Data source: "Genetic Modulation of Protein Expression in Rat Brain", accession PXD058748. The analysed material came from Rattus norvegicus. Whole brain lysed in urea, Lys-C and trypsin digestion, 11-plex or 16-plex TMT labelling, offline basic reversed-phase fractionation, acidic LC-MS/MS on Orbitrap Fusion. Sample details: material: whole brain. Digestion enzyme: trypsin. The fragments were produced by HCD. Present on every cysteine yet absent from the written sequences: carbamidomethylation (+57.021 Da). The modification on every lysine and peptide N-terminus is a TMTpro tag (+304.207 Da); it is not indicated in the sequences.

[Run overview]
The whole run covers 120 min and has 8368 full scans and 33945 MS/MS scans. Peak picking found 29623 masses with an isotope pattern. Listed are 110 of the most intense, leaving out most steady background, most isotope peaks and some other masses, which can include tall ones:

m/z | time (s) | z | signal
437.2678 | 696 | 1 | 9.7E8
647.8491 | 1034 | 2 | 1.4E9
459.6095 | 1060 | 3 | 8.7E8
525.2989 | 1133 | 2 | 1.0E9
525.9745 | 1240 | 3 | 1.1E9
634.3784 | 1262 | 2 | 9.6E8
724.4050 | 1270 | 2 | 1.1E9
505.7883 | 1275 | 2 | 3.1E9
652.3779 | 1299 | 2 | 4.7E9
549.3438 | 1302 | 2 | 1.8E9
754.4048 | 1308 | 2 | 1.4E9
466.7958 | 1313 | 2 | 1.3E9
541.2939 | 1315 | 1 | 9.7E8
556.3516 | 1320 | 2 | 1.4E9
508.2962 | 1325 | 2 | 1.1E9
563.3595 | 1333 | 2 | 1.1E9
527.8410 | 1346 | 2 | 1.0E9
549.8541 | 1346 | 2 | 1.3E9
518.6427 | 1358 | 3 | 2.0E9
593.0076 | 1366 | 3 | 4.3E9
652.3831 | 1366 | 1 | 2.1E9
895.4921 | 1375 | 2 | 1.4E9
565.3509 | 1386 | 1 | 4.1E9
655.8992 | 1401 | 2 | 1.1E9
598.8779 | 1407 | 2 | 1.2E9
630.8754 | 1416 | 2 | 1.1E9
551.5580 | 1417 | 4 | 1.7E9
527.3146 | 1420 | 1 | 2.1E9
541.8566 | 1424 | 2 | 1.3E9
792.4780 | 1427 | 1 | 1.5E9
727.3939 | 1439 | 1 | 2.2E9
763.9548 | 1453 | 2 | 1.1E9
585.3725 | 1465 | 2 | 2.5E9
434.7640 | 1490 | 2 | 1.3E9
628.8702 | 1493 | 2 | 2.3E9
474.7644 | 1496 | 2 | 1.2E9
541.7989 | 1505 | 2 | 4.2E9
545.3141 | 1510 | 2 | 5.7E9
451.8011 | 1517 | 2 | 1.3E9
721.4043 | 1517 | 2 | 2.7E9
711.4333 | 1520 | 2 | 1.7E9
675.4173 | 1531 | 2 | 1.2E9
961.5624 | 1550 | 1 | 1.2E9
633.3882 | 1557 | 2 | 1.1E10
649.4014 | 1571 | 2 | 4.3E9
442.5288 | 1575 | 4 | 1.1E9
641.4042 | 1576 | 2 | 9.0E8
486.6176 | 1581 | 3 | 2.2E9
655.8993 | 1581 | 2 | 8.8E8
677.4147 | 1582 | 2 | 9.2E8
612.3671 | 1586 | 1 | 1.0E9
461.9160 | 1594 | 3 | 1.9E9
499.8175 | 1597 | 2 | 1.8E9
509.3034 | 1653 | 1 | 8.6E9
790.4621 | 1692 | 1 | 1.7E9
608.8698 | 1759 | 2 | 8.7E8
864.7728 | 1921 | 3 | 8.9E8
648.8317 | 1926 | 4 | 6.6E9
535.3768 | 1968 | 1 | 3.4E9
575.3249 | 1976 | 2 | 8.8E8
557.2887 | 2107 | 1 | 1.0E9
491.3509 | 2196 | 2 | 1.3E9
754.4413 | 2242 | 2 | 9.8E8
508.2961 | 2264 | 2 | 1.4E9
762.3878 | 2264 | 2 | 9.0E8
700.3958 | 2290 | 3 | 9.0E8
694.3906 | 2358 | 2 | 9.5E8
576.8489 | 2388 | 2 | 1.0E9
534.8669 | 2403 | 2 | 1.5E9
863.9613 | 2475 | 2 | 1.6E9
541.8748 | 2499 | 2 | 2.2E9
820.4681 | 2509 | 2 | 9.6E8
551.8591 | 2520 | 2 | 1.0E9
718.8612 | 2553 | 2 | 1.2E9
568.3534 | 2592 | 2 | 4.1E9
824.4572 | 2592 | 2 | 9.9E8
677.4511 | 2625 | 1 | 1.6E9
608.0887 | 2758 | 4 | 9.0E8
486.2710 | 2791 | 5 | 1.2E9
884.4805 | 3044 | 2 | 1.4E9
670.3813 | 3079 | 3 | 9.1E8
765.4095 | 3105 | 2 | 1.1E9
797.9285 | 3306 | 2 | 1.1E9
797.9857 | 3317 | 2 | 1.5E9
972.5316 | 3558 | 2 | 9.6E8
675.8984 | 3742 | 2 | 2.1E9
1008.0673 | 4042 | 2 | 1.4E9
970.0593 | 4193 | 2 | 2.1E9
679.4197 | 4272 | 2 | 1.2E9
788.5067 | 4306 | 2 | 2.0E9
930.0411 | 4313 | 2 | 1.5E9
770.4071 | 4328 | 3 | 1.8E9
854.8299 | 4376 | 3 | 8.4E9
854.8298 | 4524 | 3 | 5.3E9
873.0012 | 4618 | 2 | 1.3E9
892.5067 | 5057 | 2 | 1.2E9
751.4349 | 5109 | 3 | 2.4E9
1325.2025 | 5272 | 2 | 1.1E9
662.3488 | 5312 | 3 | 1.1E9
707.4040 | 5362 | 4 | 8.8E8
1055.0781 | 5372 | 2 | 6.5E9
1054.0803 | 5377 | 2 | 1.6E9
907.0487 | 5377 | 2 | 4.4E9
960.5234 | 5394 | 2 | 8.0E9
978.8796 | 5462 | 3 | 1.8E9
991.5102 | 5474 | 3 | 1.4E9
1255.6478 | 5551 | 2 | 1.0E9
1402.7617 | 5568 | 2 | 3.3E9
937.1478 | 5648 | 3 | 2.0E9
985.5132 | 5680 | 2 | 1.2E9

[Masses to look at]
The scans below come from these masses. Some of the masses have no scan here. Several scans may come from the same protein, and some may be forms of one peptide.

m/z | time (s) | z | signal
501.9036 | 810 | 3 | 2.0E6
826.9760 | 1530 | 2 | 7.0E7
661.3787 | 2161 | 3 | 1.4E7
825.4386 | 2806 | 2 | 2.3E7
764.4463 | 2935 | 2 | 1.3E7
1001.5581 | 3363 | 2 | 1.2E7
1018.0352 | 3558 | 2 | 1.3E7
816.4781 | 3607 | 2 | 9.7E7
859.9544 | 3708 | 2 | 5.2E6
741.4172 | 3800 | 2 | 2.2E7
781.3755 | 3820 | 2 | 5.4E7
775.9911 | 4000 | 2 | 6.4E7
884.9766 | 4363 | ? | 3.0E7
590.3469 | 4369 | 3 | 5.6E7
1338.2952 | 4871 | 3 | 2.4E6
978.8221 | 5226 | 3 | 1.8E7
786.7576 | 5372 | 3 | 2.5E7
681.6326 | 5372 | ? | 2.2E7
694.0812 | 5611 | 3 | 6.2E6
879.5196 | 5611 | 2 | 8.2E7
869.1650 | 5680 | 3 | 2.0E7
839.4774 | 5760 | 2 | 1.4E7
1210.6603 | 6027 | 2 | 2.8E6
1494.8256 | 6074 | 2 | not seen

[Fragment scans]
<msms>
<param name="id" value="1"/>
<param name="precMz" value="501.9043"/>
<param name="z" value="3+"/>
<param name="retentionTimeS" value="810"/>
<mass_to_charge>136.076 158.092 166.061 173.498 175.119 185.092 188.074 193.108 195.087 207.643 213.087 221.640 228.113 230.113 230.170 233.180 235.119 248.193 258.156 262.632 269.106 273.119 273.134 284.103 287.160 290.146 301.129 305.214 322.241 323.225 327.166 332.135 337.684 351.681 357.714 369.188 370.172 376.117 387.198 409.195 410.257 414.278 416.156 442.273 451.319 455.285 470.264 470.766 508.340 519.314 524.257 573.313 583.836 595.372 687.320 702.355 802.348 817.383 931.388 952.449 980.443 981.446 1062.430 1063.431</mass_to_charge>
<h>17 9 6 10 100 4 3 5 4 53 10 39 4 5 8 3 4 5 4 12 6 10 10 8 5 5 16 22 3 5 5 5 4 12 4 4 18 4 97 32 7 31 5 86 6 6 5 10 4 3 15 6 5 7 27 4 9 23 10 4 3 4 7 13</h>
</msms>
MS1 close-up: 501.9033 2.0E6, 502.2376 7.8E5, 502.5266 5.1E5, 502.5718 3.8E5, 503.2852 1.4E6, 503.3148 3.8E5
Fragment annotation: 175.119 y1+ | 290.146 y2+ | 387.198 y3+ | 524.257 y4+ | 262.632 y4++ | 687.320 y5+ | 802.348 y6+ | 931.388 y7+ | 1062.430 y8+ | 442.273 b1+ | 221.640 b1++ | 573.313 b2+ | 287.160 b2++ | 702.355 b3+ | 351.681 b3++ | 817.383 b4+ | 409.195 b4++ | 980.443 b5+ | 158.092 y1-NH3+ | 273.119 y2-NH3+ | 369.188 y3-H2O+ | 370.172 y3-NH3+ | 414.278 a1+ | 952.449 a5+ | 185.092 int(PD-CO) | 213.087 int(PD) | 235.119 int(HP) | 273.134 int(YH-CO) | 301.129 int(YH) | 376.117 int(MED) | 416.156 int(DYH) | 136.076 imm Y | 305.214 intact tag | 981.446 b5+ isotope
Candidates: {"HMEDYHPDR": 0.99}
From: Rho guanine nucleotide exchange factor 7 (Arhgef7, O55043)

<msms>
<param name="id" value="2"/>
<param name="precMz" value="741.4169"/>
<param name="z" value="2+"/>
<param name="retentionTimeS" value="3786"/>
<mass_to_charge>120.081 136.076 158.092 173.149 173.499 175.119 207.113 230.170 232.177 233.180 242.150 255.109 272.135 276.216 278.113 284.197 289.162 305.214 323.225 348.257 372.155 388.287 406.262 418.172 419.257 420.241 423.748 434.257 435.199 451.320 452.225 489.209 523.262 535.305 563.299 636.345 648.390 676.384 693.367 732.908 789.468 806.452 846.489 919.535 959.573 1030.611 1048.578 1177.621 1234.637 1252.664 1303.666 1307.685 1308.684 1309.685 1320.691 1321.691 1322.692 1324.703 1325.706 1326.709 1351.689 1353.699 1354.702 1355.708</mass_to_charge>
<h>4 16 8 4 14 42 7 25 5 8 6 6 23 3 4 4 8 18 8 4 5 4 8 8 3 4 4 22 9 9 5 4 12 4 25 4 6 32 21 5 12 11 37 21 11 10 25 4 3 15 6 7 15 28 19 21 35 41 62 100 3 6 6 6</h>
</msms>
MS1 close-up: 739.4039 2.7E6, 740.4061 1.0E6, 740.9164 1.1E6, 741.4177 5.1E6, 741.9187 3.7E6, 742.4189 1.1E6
Fragment annotation: 175.119 y1+ | 289.162 y2+ | 452.225 y3+ | 523.262 y4+ | 636.345 y5+ | 693.367 y6+ | 806.452 y7+ | 919.535 y8+ | 1048.578 y9+ | 434.257 b1+ | 563.299 b2+ | 676.384 b3+ | 789.468 b4+ | 846.489 b5+ | 959.573 b6+ | 1030.611 b7+ | 158.092 y1-NH3+ | 272.135 y2-NH3+ | 435.199 y3-NH3+ | 406.262 a1+ | 535.305 a2+ | 648.390 a3+ | 732.908 precursor-NH3++ | 242.150 int(GIA) | 278.113 int(YN) | 284.197 int(LIG) | 136.076 imm Y | 305.214 intact tag
Candidates: {"EELIGIAYNR": 0.99}
From: FERM domain containing kindlin 2 (Fermt2, A0A8I6G699)

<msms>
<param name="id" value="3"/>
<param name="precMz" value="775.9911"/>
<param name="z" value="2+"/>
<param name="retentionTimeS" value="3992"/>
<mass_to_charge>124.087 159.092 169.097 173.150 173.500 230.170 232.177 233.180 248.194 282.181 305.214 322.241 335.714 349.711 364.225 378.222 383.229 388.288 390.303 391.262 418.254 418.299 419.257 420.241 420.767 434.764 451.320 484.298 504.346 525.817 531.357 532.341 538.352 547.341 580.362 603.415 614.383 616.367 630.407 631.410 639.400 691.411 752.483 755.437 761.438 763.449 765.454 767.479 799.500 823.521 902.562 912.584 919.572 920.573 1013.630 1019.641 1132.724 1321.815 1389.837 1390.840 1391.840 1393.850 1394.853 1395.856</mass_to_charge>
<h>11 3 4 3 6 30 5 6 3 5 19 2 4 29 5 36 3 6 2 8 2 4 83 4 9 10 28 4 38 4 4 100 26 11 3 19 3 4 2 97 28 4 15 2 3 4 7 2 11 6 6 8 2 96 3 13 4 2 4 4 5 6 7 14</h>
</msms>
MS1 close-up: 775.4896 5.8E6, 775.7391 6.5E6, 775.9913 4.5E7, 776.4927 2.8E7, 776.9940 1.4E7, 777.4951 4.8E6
Fragment annotation: 451.320 y1+ | 538.352 y2+ | 639.400 y3+ | 752.483 y4+ | 823.521 y5+ | 920.573 y6+ | 1019.641 y7+ | 1132.724 y8+ | 419.257 b1+ | 532.341 b2+ | 631.410 b3+ | 799.500 b5+ | 912.584 b6+ | 1013.630 b7+ | 902.562 y6-H2O+ | 614.383 b3-NH3+ | 391.262 a1+ | 504.346 a2+ | 603.415 a3+ | 767.479 precursor-NH3++ | 169.097 int(PA) | 282.181 int(PAL) | 383.229 int(PALT) | 305.214 intact tag
Candidates: {"NIVPALTSK": 0.99}
From: ATP-dependent (S)-NAD(P)H-hydrate dehydratase (Naxd, D4AAT7)

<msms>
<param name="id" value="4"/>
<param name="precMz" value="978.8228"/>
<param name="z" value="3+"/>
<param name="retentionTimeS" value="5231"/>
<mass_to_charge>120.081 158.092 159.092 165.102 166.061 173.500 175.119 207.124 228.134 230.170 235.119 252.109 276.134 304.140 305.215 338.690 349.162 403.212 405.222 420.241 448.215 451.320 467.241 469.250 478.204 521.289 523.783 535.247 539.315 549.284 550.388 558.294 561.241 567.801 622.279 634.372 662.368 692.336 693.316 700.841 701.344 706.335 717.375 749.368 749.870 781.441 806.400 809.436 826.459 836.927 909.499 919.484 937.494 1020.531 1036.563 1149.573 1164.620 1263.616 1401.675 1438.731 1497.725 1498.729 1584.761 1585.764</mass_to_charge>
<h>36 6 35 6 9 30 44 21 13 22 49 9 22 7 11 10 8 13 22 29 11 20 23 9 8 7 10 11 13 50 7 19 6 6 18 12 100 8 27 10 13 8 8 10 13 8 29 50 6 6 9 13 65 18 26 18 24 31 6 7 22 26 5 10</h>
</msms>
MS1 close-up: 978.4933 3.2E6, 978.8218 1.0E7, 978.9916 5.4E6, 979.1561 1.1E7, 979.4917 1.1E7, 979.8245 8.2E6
Fragment annotation: 175.119 y1+ | 448.215 y4+ | 535.247 y5+ | 622.279 y6+ | 693.316 y7+ | 806.400 y8+ | 919.484 y9+ | 1020.531 y10+ | 1149.573 y11+ | 1263.616 y12+ | 700.841 y13++ | 1497.725 y14+ | 749.368 y14++ | 1584.761 y15+ | 420.241 b1+ | 549.284 b2+ | 662.368 b3+ | 809.436 b4+ | 937.494 b5+ | 1036.563 b6+ | 1164.620 b7+ | 158.092 y1-NH3+ | 521.289 a2+ | 634.372 a3+ | 781.441 a4+ | 909.499 a5+ | 207.124 int(PH-CO) | 228.134 int(QV) | 235.119 int(PH) | 252.109 int(HN) | 276.134 int(FQ) | 349.162 int(PHN) | 478.204 int(PHNE) | 692.336 int(PHNETI) | 120.081 imm F | 159.092 imm W | 305.215 intact tag | 701.344 y13++ isotope | 749.870 y14++ isotope | 1498.729 y14+ isotope | 1585.764 y15+ isotope
Candidates: {"DEIFQVQWSPHNETILASSGTDR": 0.99}
From: RCG64324 (Rbbp4, A6J5N5)

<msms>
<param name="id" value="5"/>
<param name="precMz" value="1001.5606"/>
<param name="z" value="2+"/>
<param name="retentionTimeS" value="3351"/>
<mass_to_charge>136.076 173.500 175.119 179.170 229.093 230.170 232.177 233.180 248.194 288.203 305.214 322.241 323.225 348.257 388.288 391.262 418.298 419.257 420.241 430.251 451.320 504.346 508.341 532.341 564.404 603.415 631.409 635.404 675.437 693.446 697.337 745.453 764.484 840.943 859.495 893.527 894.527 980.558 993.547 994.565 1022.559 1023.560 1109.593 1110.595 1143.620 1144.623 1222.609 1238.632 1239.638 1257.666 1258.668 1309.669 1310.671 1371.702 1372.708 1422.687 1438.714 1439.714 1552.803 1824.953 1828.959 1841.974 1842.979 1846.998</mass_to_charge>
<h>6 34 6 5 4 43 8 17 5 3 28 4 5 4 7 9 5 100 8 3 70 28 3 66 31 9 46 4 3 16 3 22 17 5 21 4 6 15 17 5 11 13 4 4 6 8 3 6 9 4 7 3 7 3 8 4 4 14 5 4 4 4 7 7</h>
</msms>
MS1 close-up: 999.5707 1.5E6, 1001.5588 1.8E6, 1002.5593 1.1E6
Fragment annotation: 451.320 y1+ | 564.404 y2+ | 693.446 y3+ | 764.484 y4+ | 893.527 y5+ | 980.558 y6+ | 1143.620 y7+ | 1257.666 y8+ | 1371.702 y9+ | 419.257 b1+ | 532.341 b2+ | 631.409 b3+ | 745.453 b4+ | 859.495 b5+ | 1022.559 b6+ | 1109.593 b7+ | 1238.632 b8+ | 1309.669 b9+ | 1438.714 b10+ | 675.437 y3-H2O+ | 391.262 a1+ | 504.346 a2+ | 603.415 a3+ | 994.565 a6+ | 229.093 int(NN) | 136.076 imm Y | 305.214 intact tag | 1023.560 b6+ isotope | 1110.595 b7+ isotope | 1144.623 y7+ isotope | 1239.638 b8+ isotope
Candidates: {"NIVNNYSEAEIK": 0.99}
From: Epsin 2 (Epn2, F1LQ45)

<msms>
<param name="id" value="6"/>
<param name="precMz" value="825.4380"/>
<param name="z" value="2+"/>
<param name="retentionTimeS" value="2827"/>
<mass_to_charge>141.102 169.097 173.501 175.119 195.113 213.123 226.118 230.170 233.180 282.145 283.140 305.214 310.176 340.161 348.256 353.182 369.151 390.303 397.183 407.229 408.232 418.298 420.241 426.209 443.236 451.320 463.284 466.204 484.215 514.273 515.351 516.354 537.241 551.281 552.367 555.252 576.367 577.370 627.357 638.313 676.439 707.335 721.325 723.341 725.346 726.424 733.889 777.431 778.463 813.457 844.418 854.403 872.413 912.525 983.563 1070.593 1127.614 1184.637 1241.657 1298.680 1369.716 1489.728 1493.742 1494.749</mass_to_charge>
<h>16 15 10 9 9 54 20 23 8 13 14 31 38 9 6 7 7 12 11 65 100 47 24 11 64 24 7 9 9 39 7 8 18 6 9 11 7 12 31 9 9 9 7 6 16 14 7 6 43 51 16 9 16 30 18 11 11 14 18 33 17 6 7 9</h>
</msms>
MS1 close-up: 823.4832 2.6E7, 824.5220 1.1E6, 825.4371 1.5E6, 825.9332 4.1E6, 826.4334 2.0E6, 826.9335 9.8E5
Fragment annotation: 451.320 y1+ | 552.367 y2+ | 778.463 y4+ | 420.241 b1+ | 551.281 b2+ | 638.313 b3+ | 725.346 b4+ | 872.413 b5+ | 707.335 b4-H2O+ | 854.403 b5-H2O+ | 844.418 a5+ | 305.214 intact tag
Candidates: {"DMSSFPETK": 0.90}
From: 1-phosphatidylinositol 4,5-bisphosphate phosphodiesterase gamma-1 (Plcg1, P10686)

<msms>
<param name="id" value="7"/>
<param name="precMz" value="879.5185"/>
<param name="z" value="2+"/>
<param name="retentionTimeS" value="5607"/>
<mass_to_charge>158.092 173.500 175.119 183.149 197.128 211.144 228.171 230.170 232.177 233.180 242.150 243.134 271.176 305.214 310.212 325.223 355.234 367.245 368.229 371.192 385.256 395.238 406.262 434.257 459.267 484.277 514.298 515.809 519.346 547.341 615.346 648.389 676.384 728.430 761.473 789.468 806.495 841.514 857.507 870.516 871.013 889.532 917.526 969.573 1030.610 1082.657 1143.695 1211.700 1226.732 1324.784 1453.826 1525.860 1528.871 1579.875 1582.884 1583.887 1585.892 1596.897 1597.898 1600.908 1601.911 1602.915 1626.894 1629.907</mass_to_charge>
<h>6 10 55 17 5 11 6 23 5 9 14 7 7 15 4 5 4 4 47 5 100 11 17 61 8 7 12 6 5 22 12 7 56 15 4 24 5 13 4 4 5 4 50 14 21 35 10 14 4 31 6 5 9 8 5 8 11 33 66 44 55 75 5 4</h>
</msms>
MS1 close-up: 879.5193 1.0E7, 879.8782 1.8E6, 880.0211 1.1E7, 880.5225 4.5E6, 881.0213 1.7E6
Fragment annotation: 175.119 y1+ | 385.256 y3+ | 514.298 y4+ | 615.346 y5+ | 728.430 y6+ | 841.514 y7+ | 969.573 y8+ | 1082.657 y9+ | 1211.700 y10+ | 1324.784 y11+ | 434.257 b1+ | 547.341 b2+ | 676.384 b3+ | 789.468 b4+ | 917.526 b5+ | 1030.610 b6+ | 1143.695 b7+ | 158.092 y1-NH3+ | 271.176 y2-NH3+ | 367.245 y3-H2O+ | 368.229 y3-NH3+ | 1226.732 b8-H2O+ | 406.262 a1+ | 519.346 a2+ | 648.389 a3+ | 761.473 a4+ | 889.532 a5+ | 870.516 precursor-H2O++ | 871.013 precursor-NH3++ | 183.149 int(PI-CO) | 211.144 int(PI) | 242.150 int(LQ) | 243.134 int(LE) | 355.234 int(LQI) | 371.192 int(ELQ) | 484.277 int(LELQ) | 305.214 intact tag
Candidates: {"ELELQILTEPIR": 0.99}
From: Rho guanine nucleotide exchange factor 7 (Arhgef7, O55043)

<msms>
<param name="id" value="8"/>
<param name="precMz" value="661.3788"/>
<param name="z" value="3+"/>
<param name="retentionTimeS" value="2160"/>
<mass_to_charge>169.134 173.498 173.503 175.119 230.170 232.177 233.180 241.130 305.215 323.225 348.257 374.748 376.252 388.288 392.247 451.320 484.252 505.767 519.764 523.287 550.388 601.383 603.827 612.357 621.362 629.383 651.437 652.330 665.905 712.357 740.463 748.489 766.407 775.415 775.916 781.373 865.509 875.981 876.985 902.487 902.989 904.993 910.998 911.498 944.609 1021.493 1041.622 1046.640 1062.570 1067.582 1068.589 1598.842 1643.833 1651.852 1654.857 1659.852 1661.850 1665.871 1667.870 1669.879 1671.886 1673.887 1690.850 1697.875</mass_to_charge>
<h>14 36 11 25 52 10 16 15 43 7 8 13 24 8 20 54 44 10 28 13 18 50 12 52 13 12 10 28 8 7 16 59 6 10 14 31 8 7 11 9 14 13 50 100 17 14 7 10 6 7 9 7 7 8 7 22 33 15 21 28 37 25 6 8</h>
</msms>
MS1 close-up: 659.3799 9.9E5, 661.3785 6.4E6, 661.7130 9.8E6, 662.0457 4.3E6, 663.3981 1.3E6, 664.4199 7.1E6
Fragment annotation: 451.320 y1+ | 550.388 y2+ | 651.437 y3+ | 748.489 y4+ | 374.748 y4++ | 944.609 y6+ | 601.383 y8++ | 665.905 y9++ | 392.247 b1+ | 523.287 b2+ | 652.330 b3+ | 781.373 b4+ | 519.764 b6++ | 766.407 b11++ | 1021.493 b6-NH3+ | 484.252 int(ETRP) | 305.215 intact tag
Candidates: {"SMEETRPVPTVK": 0.99}
From: Zinc finger ZZ-type and EF-hand domain containing 1 (Zzef1, D3ZG78)

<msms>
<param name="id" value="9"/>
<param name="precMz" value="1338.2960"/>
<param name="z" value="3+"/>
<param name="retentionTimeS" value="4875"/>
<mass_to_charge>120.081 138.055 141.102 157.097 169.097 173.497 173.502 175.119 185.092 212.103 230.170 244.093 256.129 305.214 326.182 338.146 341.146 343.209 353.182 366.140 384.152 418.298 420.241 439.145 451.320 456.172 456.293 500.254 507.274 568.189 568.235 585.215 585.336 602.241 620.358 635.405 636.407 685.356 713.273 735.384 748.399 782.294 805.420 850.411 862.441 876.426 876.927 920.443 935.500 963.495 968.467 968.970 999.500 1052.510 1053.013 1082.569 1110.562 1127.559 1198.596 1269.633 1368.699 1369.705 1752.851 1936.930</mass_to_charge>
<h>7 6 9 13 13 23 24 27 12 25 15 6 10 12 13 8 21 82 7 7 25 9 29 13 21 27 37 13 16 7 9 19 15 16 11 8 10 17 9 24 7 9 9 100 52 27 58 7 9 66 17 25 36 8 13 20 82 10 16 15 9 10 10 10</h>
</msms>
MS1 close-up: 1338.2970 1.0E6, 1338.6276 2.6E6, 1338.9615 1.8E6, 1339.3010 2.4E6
Fragment annotation: 175.119 y1+ | 343.209 y3+ | 456.293 y4+ | 585.336 y5+ | 748.399 y6+ | 805.420 y7+ | 862.441 y8+ | 999.500 y9+ | 500.254 y9++ | 1127.559 y10+ | 1198.596 y11+ | 1269.633 y12+ | 1368.699 y13+ | 876.426 y18++ | 968.467 y20++ | 1052.510 y22++ | 420.241 b1+ | 507.274 b2+ | 620.358 b3+ | 735.384 b4+ | 850.411 b5+ | 963.495 b6+ | 1110.562 b7+ | 326.182 y3-NH3+ | 935.500 a6+ | 1082.569 a7+ | 141.102 int(PA-CO) | 157.097 int(SP-CO) | 169.097 int(PA) | 185.092 int(SP) | 212.103 int(PN) | 244.093 int(NE) | 256.129 int(SPA) | 341.146 int(PNE) | 353.182 int(SPAP) | 384.152 int(PGGGD) | 456.172 int(PNED) | 585.215 int(PNEDE) | 713.273 int(PNEDEQ) | 120.081 imm F | 305.214 intact tag | 968.970 y20++ isotope | 1053.013 y22++ isotope | 1369.705 y13+ isotope
Candidates: {"DSLDDLFPNEDEQSPAPSPGGGDVAAQHGGYEIPAR": 0.99}
From: Kinesin light chain (Klc2, A0A8I5Y868)

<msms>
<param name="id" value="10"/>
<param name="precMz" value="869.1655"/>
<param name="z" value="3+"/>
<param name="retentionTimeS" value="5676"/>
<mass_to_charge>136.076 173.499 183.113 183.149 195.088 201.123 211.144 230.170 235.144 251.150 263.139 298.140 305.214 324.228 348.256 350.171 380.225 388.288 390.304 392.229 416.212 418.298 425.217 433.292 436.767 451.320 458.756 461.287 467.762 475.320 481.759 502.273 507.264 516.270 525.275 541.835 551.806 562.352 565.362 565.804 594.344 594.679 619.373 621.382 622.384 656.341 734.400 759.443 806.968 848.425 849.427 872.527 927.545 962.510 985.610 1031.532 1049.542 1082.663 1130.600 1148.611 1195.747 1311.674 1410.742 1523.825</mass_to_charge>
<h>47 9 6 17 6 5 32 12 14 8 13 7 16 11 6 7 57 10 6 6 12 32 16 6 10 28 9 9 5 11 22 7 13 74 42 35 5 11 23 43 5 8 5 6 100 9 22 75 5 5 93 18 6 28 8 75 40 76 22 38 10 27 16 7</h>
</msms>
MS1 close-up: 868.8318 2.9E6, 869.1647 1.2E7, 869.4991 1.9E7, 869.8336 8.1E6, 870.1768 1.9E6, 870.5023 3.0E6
Fragment annotation: 451.320 y1+ | 565.362 y2+ | 622.384 y3+ | 759.443 y4+ | 380.225 y4++ | 872.527 y5+ | 436.767 y5++ | 985.610 y6+ | 1082.663 y7+ | 541.835 y7++ | 1195.747 y8+ | 418.298 b1+ | 475.320 b2+ | 562.352 b3+ | 619.373 b4+ | 734.400 b5+ | 849.427 b6+ | 962.510 b7+ | 1049.542 b8+ | 1148.611 b9+ | 1311.674 b10+ | 1410.742 b11+ | 1523.825 b12+ | 927.545 y14-H2O++ | 1031.532 b8-H2O+ | 1130.600 b9-H2O+ | 390.304 a1+ | 183.113 int(IS-H2O) | 183.149 int(IP-CO) | 195.088 int(HG) | 201.123 int(IS) | 211.144 int(IP) | 235.144 int(VY-CO) | 251.150 int(IH) | 263.139 int(VY) | 324.228 int(IPL) | 350.171 int(SVY) | 461.287 int(PLIH) | 136.076 imm Y | 305.214 intact tag
Candidates: {"LGSGDDISVYVIPLIHGNK": 0.99}
From: Protein phosphatase 1H (Ppm1h, Q5M821)

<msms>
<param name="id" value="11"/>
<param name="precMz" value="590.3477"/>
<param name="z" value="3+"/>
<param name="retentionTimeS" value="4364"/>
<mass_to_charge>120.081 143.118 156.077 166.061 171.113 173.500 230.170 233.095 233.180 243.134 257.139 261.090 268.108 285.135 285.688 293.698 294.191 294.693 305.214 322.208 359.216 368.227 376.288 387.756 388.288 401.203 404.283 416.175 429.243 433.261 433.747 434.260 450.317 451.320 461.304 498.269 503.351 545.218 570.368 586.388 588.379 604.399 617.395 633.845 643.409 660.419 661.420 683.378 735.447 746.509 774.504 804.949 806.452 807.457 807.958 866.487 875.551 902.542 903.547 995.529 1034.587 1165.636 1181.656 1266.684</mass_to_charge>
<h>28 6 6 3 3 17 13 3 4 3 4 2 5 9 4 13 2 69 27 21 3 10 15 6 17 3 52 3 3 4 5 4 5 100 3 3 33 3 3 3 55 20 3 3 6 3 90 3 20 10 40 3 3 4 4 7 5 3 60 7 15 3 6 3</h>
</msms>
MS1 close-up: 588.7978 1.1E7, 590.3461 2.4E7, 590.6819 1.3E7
Fragment annotation: 451.320 y1+ | 866.487 y5+ | 433.747 y5++ | 995.529 y6+ | 498.269 y6++ | 661.420 b3+ | 774.504 b4+ | 387.756 b4++ | 903.547 b5+ | 643.409 b3-H2O+ | 322.208 b3-H2O++ | 416.175 int(EQSA) | 305.214 intact tag
Candidates: {"SLRLEEQSAK": 0.30, "anything else": 0.70}
From: Zinc finger ZZ-type and EF-hand domain containing 1 (Zzef1, D3ZG78), if the peptide is right

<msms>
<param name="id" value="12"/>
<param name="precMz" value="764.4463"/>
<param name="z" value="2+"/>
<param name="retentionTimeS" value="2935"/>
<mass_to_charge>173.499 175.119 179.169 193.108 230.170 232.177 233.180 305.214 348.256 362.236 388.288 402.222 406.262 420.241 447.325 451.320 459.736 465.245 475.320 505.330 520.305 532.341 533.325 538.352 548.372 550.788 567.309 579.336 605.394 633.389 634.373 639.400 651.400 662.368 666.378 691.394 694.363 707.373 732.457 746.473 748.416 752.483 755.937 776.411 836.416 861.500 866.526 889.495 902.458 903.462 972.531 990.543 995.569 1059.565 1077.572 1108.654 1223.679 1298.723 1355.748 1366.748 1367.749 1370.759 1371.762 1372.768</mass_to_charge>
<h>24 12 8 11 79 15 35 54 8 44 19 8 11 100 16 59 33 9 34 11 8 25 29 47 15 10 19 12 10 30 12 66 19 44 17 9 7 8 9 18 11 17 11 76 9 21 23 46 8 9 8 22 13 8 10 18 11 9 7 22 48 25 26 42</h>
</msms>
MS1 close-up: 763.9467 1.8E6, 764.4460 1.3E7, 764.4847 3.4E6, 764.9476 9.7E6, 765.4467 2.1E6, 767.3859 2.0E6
Fragment annotation: 451.320 y1+ | 538.352 y2+ | 639.400 y3+ | 752.483 y4+ | 866.526 y5+ | 995.569 y6+ | 1108.654 y7+ | 420.241 b1+ | 533.325 b2+ | 662.368 b3+ | 776.411 b4+ | 889.495 b5+ | 990.543 b6+ | 1077.572 b7+ | 972.531 b6-H2O+ | 1059.565 b7-H2O+ | 505.330 a2+ | 634.373 a3+ | 748.416 a4+ | 861.500 a5+ | 755.937 precursor-NH3++ | 305.214 intact tag
Candidates: {"DLENITSK": 0.99}
From: protein-serine/threonine phosphatase (Ssh2, A0ABK0L091)

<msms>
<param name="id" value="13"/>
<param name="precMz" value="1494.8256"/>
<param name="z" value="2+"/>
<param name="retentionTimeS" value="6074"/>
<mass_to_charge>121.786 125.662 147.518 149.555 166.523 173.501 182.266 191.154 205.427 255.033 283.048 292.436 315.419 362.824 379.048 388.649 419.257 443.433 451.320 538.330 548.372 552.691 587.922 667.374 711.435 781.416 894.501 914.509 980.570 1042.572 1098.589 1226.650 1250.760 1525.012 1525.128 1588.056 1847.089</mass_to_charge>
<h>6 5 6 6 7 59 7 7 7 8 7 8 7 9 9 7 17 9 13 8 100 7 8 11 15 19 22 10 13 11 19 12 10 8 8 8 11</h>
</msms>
Fragment annotation: 451.320 y1+ | 548.372 y2+ | 711.435 y3+ | 980.570 y6+ | 419.257 b1+ | 667.374 b3+ | 781.416 b4+ | 894.501 b5+ | 1098.589 b7+ | 1226.650 b8+ | 538.330 a2+
Candidates: {"NFTNLFGQPLVCLLSPTAYPK": 0.99}
From: Protein SCAI (Scai, A0A8I6GB80)

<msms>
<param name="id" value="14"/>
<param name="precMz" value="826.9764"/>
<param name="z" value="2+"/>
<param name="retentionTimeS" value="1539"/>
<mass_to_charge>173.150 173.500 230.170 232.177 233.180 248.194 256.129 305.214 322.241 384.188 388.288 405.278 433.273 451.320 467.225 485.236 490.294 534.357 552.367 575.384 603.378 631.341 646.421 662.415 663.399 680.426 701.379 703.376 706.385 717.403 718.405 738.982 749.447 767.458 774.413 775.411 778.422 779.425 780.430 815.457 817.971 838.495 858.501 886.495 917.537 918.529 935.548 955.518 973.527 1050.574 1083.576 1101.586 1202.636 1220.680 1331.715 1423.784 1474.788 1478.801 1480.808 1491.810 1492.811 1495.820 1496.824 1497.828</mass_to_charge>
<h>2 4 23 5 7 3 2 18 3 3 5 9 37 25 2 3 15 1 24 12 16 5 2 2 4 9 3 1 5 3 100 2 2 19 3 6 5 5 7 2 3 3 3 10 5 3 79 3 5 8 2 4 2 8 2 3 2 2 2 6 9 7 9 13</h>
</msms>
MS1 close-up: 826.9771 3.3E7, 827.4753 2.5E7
Fragment annotation: 451.320 y1+ | 552.367 y2+ | 680.426 y3+ | 767.458 y4+ | 838.495 y5+ | 935.548 y6+ | 1050.574 y7+ | 1220.680 y9+ | 433.273 b1+ | 490.294 b2+ | 603.378 b3+ | 718.405 b4+ | 815.457 b5+ | 886.495 b6+ | 973.527 b7+ | 1101.586 b8+ | 1202.636 b9+ | 534.357 y2-H2O+ | 662.415 y3-H2O+ | 663.399 y3-NH3+ | 749.447 y4-H2O+ | 917.537 y6-H2O+ | 918.529 y6-NH3+ | 701.379 b4-NH3+ | 955.518 b7-H2O+ | 1083.576 b8-H2O+ | 405.278 a1+ | 575.384 a3+ | 858.501 a6+ | 817.971 precursor-H2O++ | 256.129 int(PAS) | 384.188 int(PASQ) | 485.236 int(PASQT) | 305.214 intact tag
Candidates: {"QGLDPASQTK": 0.99}
From: Kinesin light chain (Klc2, A0A8I5Y868)

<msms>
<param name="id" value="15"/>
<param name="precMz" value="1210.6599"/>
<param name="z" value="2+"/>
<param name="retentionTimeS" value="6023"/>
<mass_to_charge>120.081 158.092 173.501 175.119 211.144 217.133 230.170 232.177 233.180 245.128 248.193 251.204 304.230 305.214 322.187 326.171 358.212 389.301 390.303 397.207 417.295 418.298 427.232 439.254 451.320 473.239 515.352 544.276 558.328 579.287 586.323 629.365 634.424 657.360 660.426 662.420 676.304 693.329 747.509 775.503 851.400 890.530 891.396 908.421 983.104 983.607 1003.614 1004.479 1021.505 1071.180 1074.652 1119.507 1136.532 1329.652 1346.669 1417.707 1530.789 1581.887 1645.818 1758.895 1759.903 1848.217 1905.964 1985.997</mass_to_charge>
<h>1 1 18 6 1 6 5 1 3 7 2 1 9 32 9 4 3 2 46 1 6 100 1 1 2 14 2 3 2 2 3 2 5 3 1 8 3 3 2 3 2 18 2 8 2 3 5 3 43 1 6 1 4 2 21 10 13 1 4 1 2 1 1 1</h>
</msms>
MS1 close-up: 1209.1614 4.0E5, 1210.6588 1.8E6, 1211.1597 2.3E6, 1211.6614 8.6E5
Fragment annotation: 175.119 y1+ | 322.187 y2+ | 579.287 y4+ | 693.329 y5+ | 851.400 y7+ | 908.421 y8+ | 1021.505 y9+ | 1136.532 y10+ | 1346.669 y12+ | 1417.707 y13+ | 1530.789 y14+ | 1645.818 y15+ | 1758.895 y16+ | 1905.964 y17+ | 418.298 b1+ | 515.352 b2+ | 662.420 b3+ | 775.503 b4+ | 890.530 b5+ | 1003.614 b6+ | 1074.652 b7+ | 158.092 y1-NH3+ | 676.304 y5-NH3+ | 891.396 y8-NH3+ | 1004.479 y9-NH3+ | 1119.507 y10-NH3+ | 1329.652 y12-NH3+ | 1985.997 y18-NH3+ | 390.303 a1+ | 634.424 a3+ | 747.509 a4+ | 211.144 int(PL) | 217.133 int(PF-CO) | 245.128 int(PF) | 326.171 int(PLD) | 358.212 int(PFL) | 397.207 int(DIAP) | 439.254 int(PLDI) | 473.239 int(PFLD) | 586.323 int(PFLDI) | 657.360 int(PFLDIA) | 120.081 imm F | 305.214 intact tag | 1759.903 y16+ isotope
Candidates: {"LPFLDIAPLDIGGTNQEFR": 0.99}
From: Collagen alpha-2(I) chain (Col1a2, P02466)

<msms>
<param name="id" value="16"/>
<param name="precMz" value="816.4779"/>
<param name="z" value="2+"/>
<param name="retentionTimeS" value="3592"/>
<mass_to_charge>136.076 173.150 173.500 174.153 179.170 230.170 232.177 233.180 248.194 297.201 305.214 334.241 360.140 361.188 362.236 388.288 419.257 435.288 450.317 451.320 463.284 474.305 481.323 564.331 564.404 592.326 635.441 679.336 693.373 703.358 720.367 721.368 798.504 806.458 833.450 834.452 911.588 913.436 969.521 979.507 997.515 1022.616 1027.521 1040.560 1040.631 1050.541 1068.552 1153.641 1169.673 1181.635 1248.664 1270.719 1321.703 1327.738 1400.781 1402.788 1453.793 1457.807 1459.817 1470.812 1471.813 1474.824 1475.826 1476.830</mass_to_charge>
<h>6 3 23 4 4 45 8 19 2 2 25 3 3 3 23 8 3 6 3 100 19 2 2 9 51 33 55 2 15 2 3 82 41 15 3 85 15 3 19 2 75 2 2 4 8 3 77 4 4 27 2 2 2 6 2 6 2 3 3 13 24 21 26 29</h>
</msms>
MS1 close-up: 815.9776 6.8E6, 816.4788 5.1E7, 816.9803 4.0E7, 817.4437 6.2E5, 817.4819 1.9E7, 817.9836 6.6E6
Fragment annotation: 451.320 y1+ | 564.404 y2+ | 635.441 y3+ | 798.504 y4+ | 911.588 y5+ | 1040.631 y6+ | 1169.673 y7+ | 1270.719 y8+ | 362.236 b1+ | 463.284 b2+ | 592.326 b3+ | 721.368 b4+ | 834.452 b5+ | 997.515 b6+ | 1068.552 b7+ | 1181.635 b8+ | 1022.616 y6-H2O+ | 703.358 b4-H2O+ | 979.507 b6-H2O+ | 1050.541 b7-H2O+ | 334.241 a1+ | 435.288 a2+ | 564.331 a3+ | 693.373 a4+ | 806.458 a5+ | 969.521 a6+ | 1040.560 a7+ | 1153.641 a8+ | 360.140 int(TEE) | 136.076 imm Y | 305.214 intact tag
Candidates: {"GTEELYAIK": 0.99}
From: Protein kinase C alpha type (Prkca, P05696)

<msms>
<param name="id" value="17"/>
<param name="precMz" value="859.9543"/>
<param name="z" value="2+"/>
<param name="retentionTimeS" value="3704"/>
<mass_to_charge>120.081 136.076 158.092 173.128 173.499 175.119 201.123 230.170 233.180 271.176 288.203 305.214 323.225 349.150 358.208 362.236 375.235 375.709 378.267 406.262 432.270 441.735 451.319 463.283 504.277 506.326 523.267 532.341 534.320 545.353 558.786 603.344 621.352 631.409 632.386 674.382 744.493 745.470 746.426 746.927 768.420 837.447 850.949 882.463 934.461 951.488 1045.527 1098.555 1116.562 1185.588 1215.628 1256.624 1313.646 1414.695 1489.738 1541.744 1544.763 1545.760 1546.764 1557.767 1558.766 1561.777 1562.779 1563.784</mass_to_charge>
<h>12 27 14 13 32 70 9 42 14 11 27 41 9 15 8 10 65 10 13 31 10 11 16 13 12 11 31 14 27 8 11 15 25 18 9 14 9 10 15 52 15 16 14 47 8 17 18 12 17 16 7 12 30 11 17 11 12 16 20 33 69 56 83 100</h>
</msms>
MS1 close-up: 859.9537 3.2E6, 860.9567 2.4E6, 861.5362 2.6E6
Fragment annotation: 175.119 y1+ | 288.203 y2+ | 375.235 y3+ | 504.277 y4+ | 603.344 y5+ | 674.382 y6+ | 837.447 y7+ | 951.488 y8+ | 1098.555 y9+ | 1185.588 y10+ | 1256.624 y11+ | 1313.646 y12+ | 406.262 b1+ | 463.283 b2+ | 534.320 b3+ | 621.352 b4+ | 768.420 b5+ | 882.463 b6+ | 1045.527 b7+ | 1116.562 b8+ | 1215.628 b9+ | 158.092 y1-NH3+ | 271.176 y2-NH3+ | 358.208 y3-NH3+ | 934.461 y8-NH3+ | 378.267 a1+ | 506.326 a3+ | 850.949 precursor-H2O++ | 173.128 int(SI-CO) | 201.123 int(SI) | 349.150 int(SFN) | 120.081 imm F | 136.076 imm Y | 305.214 intact tag
Candidates: {"TGASFNYAVESIR": 0.99}
From: Ribosome-releasing factor 2, mitochondrial (Gfm2, Q5BJP6)

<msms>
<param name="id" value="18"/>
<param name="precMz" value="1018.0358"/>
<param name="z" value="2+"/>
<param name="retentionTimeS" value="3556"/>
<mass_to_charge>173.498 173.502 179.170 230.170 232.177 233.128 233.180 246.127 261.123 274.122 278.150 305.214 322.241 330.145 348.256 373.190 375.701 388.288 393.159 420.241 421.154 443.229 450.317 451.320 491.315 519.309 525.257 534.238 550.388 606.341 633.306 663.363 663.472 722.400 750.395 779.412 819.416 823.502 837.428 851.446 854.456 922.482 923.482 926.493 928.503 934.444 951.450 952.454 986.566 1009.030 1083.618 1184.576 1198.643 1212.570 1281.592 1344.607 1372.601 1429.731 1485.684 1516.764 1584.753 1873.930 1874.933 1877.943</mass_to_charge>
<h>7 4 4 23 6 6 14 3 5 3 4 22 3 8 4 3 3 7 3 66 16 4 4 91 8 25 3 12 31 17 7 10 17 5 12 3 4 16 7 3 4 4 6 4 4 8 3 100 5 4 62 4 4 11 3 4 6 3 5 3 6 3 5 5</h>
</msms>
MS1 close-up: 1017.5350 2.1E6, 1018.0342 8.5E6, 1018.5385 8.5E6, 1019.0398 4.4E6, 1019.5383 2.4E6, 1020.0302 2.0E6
Fragment annotation: 451.320 y1+ | 550.388 y2+ | 663.472 y3+ | 823.502 y4+ | 986.566 y5+ | 1083.618 y6+ | 1198.643 y7+ | 1429.731 y10+ | 1516.764 y11+ | 420.241 b1+ | 519.309 b2+ | 606.341 b3+ | 663.363 b4+ | 750.395 b5+ | 837.428 b6+ | 952.454 b7+ | 1212.570 b9+ | 1372.601 b10+ | 1485.684 b11+ | 1584.753 b12+ | 819.416 b6-H2O+ | 934.444 b7-H2O+ | 491.315 a2+ | 722.400 a5+ | 1184.576 a9+ | 1344.607 a10+ | 1009.030 precursor-H2O++ | 233.128 int(PY-CO) | 246.127 int(CL-CO) | 261.123 int(PY) | 274.122 int(CL) | 373.190 int(CLV) | 421.154 int(PYC) | 534.238 int(PYCL) | 633.306 int(PYCLV) | 305.214 intact tag
Candidates: {"DVSGSSDPYCLVK": 0.99}
From: RAS protein activator like 1 (Rasal1, D3ZHY9)

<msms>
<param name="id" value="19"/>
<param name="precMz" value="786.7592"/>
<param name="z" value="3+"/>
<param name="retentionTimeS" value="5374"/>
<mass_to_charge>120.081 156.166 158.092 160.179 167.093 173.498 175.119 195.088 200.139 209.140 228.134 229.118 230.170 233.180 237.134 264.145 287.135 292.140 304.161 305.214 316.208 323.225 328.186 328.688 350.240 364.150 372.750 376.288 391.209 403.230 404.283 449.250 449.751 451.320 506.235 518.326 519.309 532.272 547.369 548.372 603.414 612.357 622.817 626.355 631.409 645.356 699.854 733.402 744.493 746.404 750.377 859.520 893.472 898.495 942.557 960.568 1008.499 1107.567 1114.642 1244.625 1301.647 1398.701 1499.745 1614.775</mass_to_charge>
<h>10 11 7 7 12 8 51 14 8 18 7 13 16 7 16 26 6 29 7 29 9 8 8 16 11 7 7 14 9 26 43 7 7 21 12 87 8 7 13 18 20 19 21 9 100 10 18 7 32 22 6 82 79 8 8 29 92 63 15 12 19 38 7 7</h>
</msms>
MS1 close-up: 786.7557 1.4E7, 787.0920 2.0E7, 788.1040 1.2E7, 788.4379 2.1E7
Fragment annotation: 175.119 y1+ | 304.161 y2+ | 403.230 y3+ | 532.272 y4+ | 645.356 y5+ | 746.404 y6+ | 893.472 y7+ | 1008.499 y8+ | 1107.567 y9+ | 1244.625 y10+ | 622.817 y10++ | 1301.647 y11+ | 1398.701 y12+ | 699.854 y12++ | 1499.745 y13+ | 750.377 y13++ | 1614.775 y14+ | 404.283 b1+ | 518.326 b2+ | 631.409 b3+ | 744.493 b4+ | 859.520 b5+ | 960.568 b6+ | 1114.642 b8+ | 626.355 b9++ | 733.402 b11++ | 158.092 y1-NH3+ | 287.135 y2-NH3+ | 942.557 b6-H2O+ | 376.288 a1+ | 603.414 a3+ | 167.093 int(GH-CO) | 195.088 int(GH) | 200.139 int(NL-CO) | 209.140 int(HV-CO) | 228.134 int(NL) | 229.118 int(ID) | 237.134 int(HV) | 292.140 int(PGH) | 364.150 int(DFT) | 391.209 int(PGHV) | 506.235 int(PGHVD) | 120.081 imm F | 305.214 intact tag
Candidates: {"VNLIDTPGHVDFTLEVER": 0.99}
From: Ribosome-releasing factor 2, mitochondrial (Gfm2, Q5BJP6)

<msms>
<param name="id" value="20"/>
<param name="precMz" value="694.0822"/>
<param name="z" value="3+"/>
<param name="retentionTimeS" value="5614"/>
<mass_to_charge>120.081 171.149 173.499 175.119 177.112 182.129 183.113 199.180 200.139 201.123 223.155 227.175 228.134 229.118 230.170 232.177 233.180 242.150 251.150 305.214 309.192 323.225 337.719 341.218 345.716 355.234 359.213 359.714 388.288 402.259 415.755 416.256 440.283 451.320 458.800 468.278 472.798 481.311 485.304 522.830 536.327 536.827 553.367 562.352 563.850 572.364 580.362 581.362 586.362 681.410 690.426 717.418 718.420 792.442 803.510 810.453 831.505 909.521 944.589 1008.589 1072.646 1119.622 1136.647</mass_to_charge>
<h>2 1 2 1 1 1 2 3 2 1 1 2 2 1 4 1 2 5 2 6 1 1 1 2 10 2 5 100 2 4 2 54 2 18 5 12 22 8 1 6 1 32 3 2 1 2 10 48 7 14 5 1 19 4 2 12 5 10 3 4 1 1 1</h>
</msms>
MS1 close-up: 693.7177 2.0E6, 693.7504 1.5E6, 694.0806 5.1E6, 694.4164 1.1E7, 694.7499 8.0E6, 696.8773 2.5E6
Fragment annotation: 451.320 y1+ | 580.362 y2+ | 681.410 y3+ | 810.453 y4+ | 909.521 y5+ | 1008.589 y6+ | 1136.647 y7+ | 468.278 b1+ | 581.362 b2+ | 718.420 b3+ | 359.714 b3++ | 831.505 b4+ | 416.256 b4++ | 944.589 b5+ | 472.798 b5++ | 1072.646 b6+ | 536.827 b6++ | 586.362 b7++ | 562.352 y2-H2O+ | 792.442 y4-H2O+ | 1119.622 y7-NH3+ | 440.283 a1+ | 553.367 a2+ | 690.426 a3+ | 803.510 a4+ | 199.180 int(LL-CO) | 200.139 int(QV-CO) | 201.123 int(VE-CO) | 223.155 int(LH-CO) | 227.175 int(LL) | 228.134 int(QV) | 229.118 int(VE) | 242.150 int(LQ) | 251.150 int(LH) | 341.218 int(LQV) | 355.234 int(LLQ) | 305.214 intact tag
Candidates: {"YLHLLQVVETEK": 0.99}
From: Ras-specific guanine nucleotide-releasing factor 1 (Rasgrf1, P28818)

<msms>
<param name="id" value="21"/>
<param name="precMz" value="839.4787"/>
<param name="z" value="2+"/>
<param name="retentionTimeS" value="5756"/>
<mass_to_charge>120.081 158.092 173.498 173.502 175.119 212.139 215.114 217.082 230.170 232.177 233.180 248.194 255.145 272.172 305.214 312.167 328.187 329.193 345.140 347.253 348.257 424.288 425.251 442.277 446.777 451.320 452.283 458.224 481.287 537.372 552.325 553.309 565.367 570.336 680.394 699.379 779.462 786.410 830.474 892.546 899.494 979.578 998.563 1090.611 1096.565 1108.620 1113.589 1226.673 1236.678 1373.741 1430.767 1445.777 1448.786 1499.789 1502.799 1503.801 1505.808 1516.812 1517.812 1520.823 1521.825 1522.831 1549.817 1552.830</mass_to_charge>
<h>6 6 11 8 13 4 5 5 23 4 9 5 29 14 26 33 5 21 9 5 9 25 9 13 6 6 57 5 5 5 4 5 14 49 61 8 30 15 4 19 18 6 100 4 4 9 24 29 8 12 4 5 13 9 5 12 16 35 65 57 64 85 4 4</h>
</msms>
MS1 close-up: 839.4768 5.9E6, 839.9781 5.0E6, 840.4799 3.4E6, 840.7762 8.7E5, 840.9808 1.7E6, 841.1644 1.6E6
Fragment annotation: 175.119 y1+ | 272.172 y2+ | 329.193 y3+ | 442.277 y4+ | 570.336 y5+ | 699.379 y6+ | 786.410 y7+ | 899.494 y8+ | 998.563 y9+ | 1113.589 y10+ | 1226.673 y11+ | 452.283 b1+ | 565.367 b2+ | 680.394 b3+ | 779.462 b4+ | 892.546 b5+ | 979.578 b6+ | 1108.620 b7+ | 1236.678 b8+ | 158.092 y1-NH3+ | 255.145 y2-NH3+ | 312.167 y3-NH3+ | 425.251 y4-NH3+ | 553.309 y5-NH3+ | 1096.565 y10-NH3+ | 1090.611 b7-H2O+ | 424.288 a1+ | 537.372 a2+ | 830.474 precursor-H2O++ | 217.082 int(SE) | 328.187 int(LDV) | 345.140 int(SEQ) | 458.224 int(LSEQ) | 120.081 imm F | 305.214 intact tag
Candidates: {"FLDVLSEQLGPR": 0.99}
From: Delphilin (Grid2ip, A0A8I6A1R4)

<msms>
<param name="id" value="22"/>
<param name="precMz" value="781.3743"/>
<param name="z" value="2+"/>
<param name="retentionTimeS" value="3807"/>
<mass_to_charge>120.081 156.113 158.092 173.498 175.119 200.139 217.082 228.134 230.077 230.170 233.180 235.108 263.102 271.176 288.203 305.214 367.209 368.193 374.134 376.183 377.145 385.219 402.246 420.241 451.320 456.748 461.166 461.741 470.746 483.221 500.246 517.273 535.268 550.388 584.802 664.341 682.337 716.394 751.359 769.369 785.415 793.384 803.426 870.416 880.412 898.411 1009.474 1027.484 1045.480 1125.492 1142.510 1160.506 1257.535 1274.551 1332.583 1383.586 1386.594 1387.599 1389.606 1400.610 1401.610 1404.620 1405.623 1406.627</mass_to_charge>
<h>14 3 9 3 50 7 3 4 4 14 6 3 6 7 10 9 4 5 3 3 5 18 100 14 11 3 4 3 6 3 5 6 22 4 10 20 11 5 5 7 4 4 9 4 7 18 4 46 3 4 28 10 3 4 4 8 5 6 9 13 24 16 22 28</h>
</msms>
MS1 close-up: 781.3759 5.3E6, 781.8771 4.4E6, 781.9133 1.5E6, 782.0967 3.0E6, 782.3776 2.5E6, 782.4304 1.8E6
Fragment annotation: 175.119 y1+ | 288.203 y2+ | 402.246 y3+ | 517.273 y4+ | 664.341 y5+ | 793.384 y6+ | 880.412 y7+ | 1027.484 y8+ | 1142.510 y9+ | 420.241 b1+ | 535.268 b2+ | 682.337 b3+ | 769.369 b4+ | 898.411 b5+ | 1045.480 b6+ | 1160.506 b7+ | 1274.551 b8+ | 158.092 y1-NH3+ | 271.176 y2-NH3+ | 385.219 y3-NH3+ | 500.246 y4-NH3+ | 1009.474 y8-H2O+ | 1125.492 y9-NH3+ | 751.359 b4-H2O+ | 870.416 a5+ | 200.139 int(NL-CO) | 217.082 int(SE) | 228.134 int(NL) | 230.077 int(DN) | 235.108 int(FS) | 263.102 int(DF) | 377.145 int(FDN) | 120.081 imm F | 305.214 intact tag
Candidates: {"DDFSEFDNLR": 0.99}
From: Epsin 2 (Epn2, F1LQ45)

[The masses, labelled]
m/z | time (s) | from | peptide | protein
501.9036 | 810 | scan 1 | HMEDYHPDR | Arhgef7
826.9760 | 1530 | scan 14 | QGLDPASQTK | Klc2
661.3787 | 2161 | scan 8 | SMEETRPVPTVK | Zzef1
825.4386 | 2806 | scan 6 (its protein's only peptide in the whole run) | DMSSFPETK | Plcg1 (rests on one peptide)
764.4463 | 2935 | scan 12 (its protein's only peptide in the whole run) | DLENITSK | Ssh2 (rests on one peptide)
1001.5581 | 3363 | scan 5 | NIVNNYSEAEIK | Epn2
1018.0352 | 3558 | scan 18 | DVSGSSDPYCLVK | Rasal1
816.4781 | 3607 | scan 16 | GTEELYAIK | Prkca
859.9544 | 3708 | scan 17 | TGASFNYAVESIR | Gfm2
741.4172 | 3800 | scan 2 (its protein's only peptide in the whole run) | EELIGIAYNR | Fermt2 (rests on one peptide)
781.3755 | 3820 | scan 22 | DDFSEFDNLR | Epn2
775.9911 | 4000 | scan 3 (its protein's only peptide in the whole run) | NIVPALTSK | Naxd (rests on one peptide)
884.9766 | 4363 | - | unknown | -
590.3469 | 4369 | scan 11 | SLRLEEQSAK (only a guess) | Zzef1, if the peptide is right
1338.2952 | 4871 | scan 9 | DSLDDLFPNEDEQSPAPSPGGGDVAAQHGGYEIPAR | Klc2
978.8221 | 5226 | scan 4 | DEIFQVQWSPHNETILASSGTDR | Rbbp4
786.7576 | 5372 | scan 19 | VNLIDTPGHVDFTLEVER | Gfm2
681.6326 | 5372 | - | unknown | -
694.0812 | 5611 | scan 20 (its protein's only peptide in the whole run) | YLHLLQVVETEK | Rasgrf1 (rests on one peptide)
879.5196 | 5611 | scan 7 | ELELQILTEPIR | Arhgef7
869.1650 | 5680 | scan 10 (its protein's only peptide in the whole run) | LGSGDDISVYVIPLIHGNK | Ppm1h (rests on one peptide)
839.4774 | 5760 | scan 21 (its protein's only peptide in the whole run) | FLDVLSEQLGPR | Grid2ip (rests on one peptide)
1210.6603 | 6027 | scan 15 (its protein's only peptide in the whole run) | LPFLDIAPLDIGGTNQEFR | Col1a2 (rests on one peptide)
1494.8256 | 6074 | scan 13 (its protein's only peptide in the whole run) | NFTNLFGQPLVCLLSPTAYPK | Scai (rests on one peptide)

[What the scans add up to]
- Scans 1 and 7: 2 peptides of Rho guanine nucleotide exchange factor 7 (Arhgef7, O55043). These scans cover residues 245-253 and 278-289 of its 646 residues.
- Scans 5 and 22: 2 peptides of Epsin 2 (Epn2, F1LQ45). These scans cover residues 12-23 and 470-479 of its 652 residues.
- Scans 9 and 14: 2 peptides of Kinesin light chain (Klc2, A0A8I5Y868). These scans cover residues 232-267 and 551-560 of its 692 residues.
- Scans 17 and 19: 2 peptides of Ribosome-releasing factor 2, mitochondrial (Gfm2, Q5BJP6). These scans cover residues 137-154 and 200-212 of its 779 residues.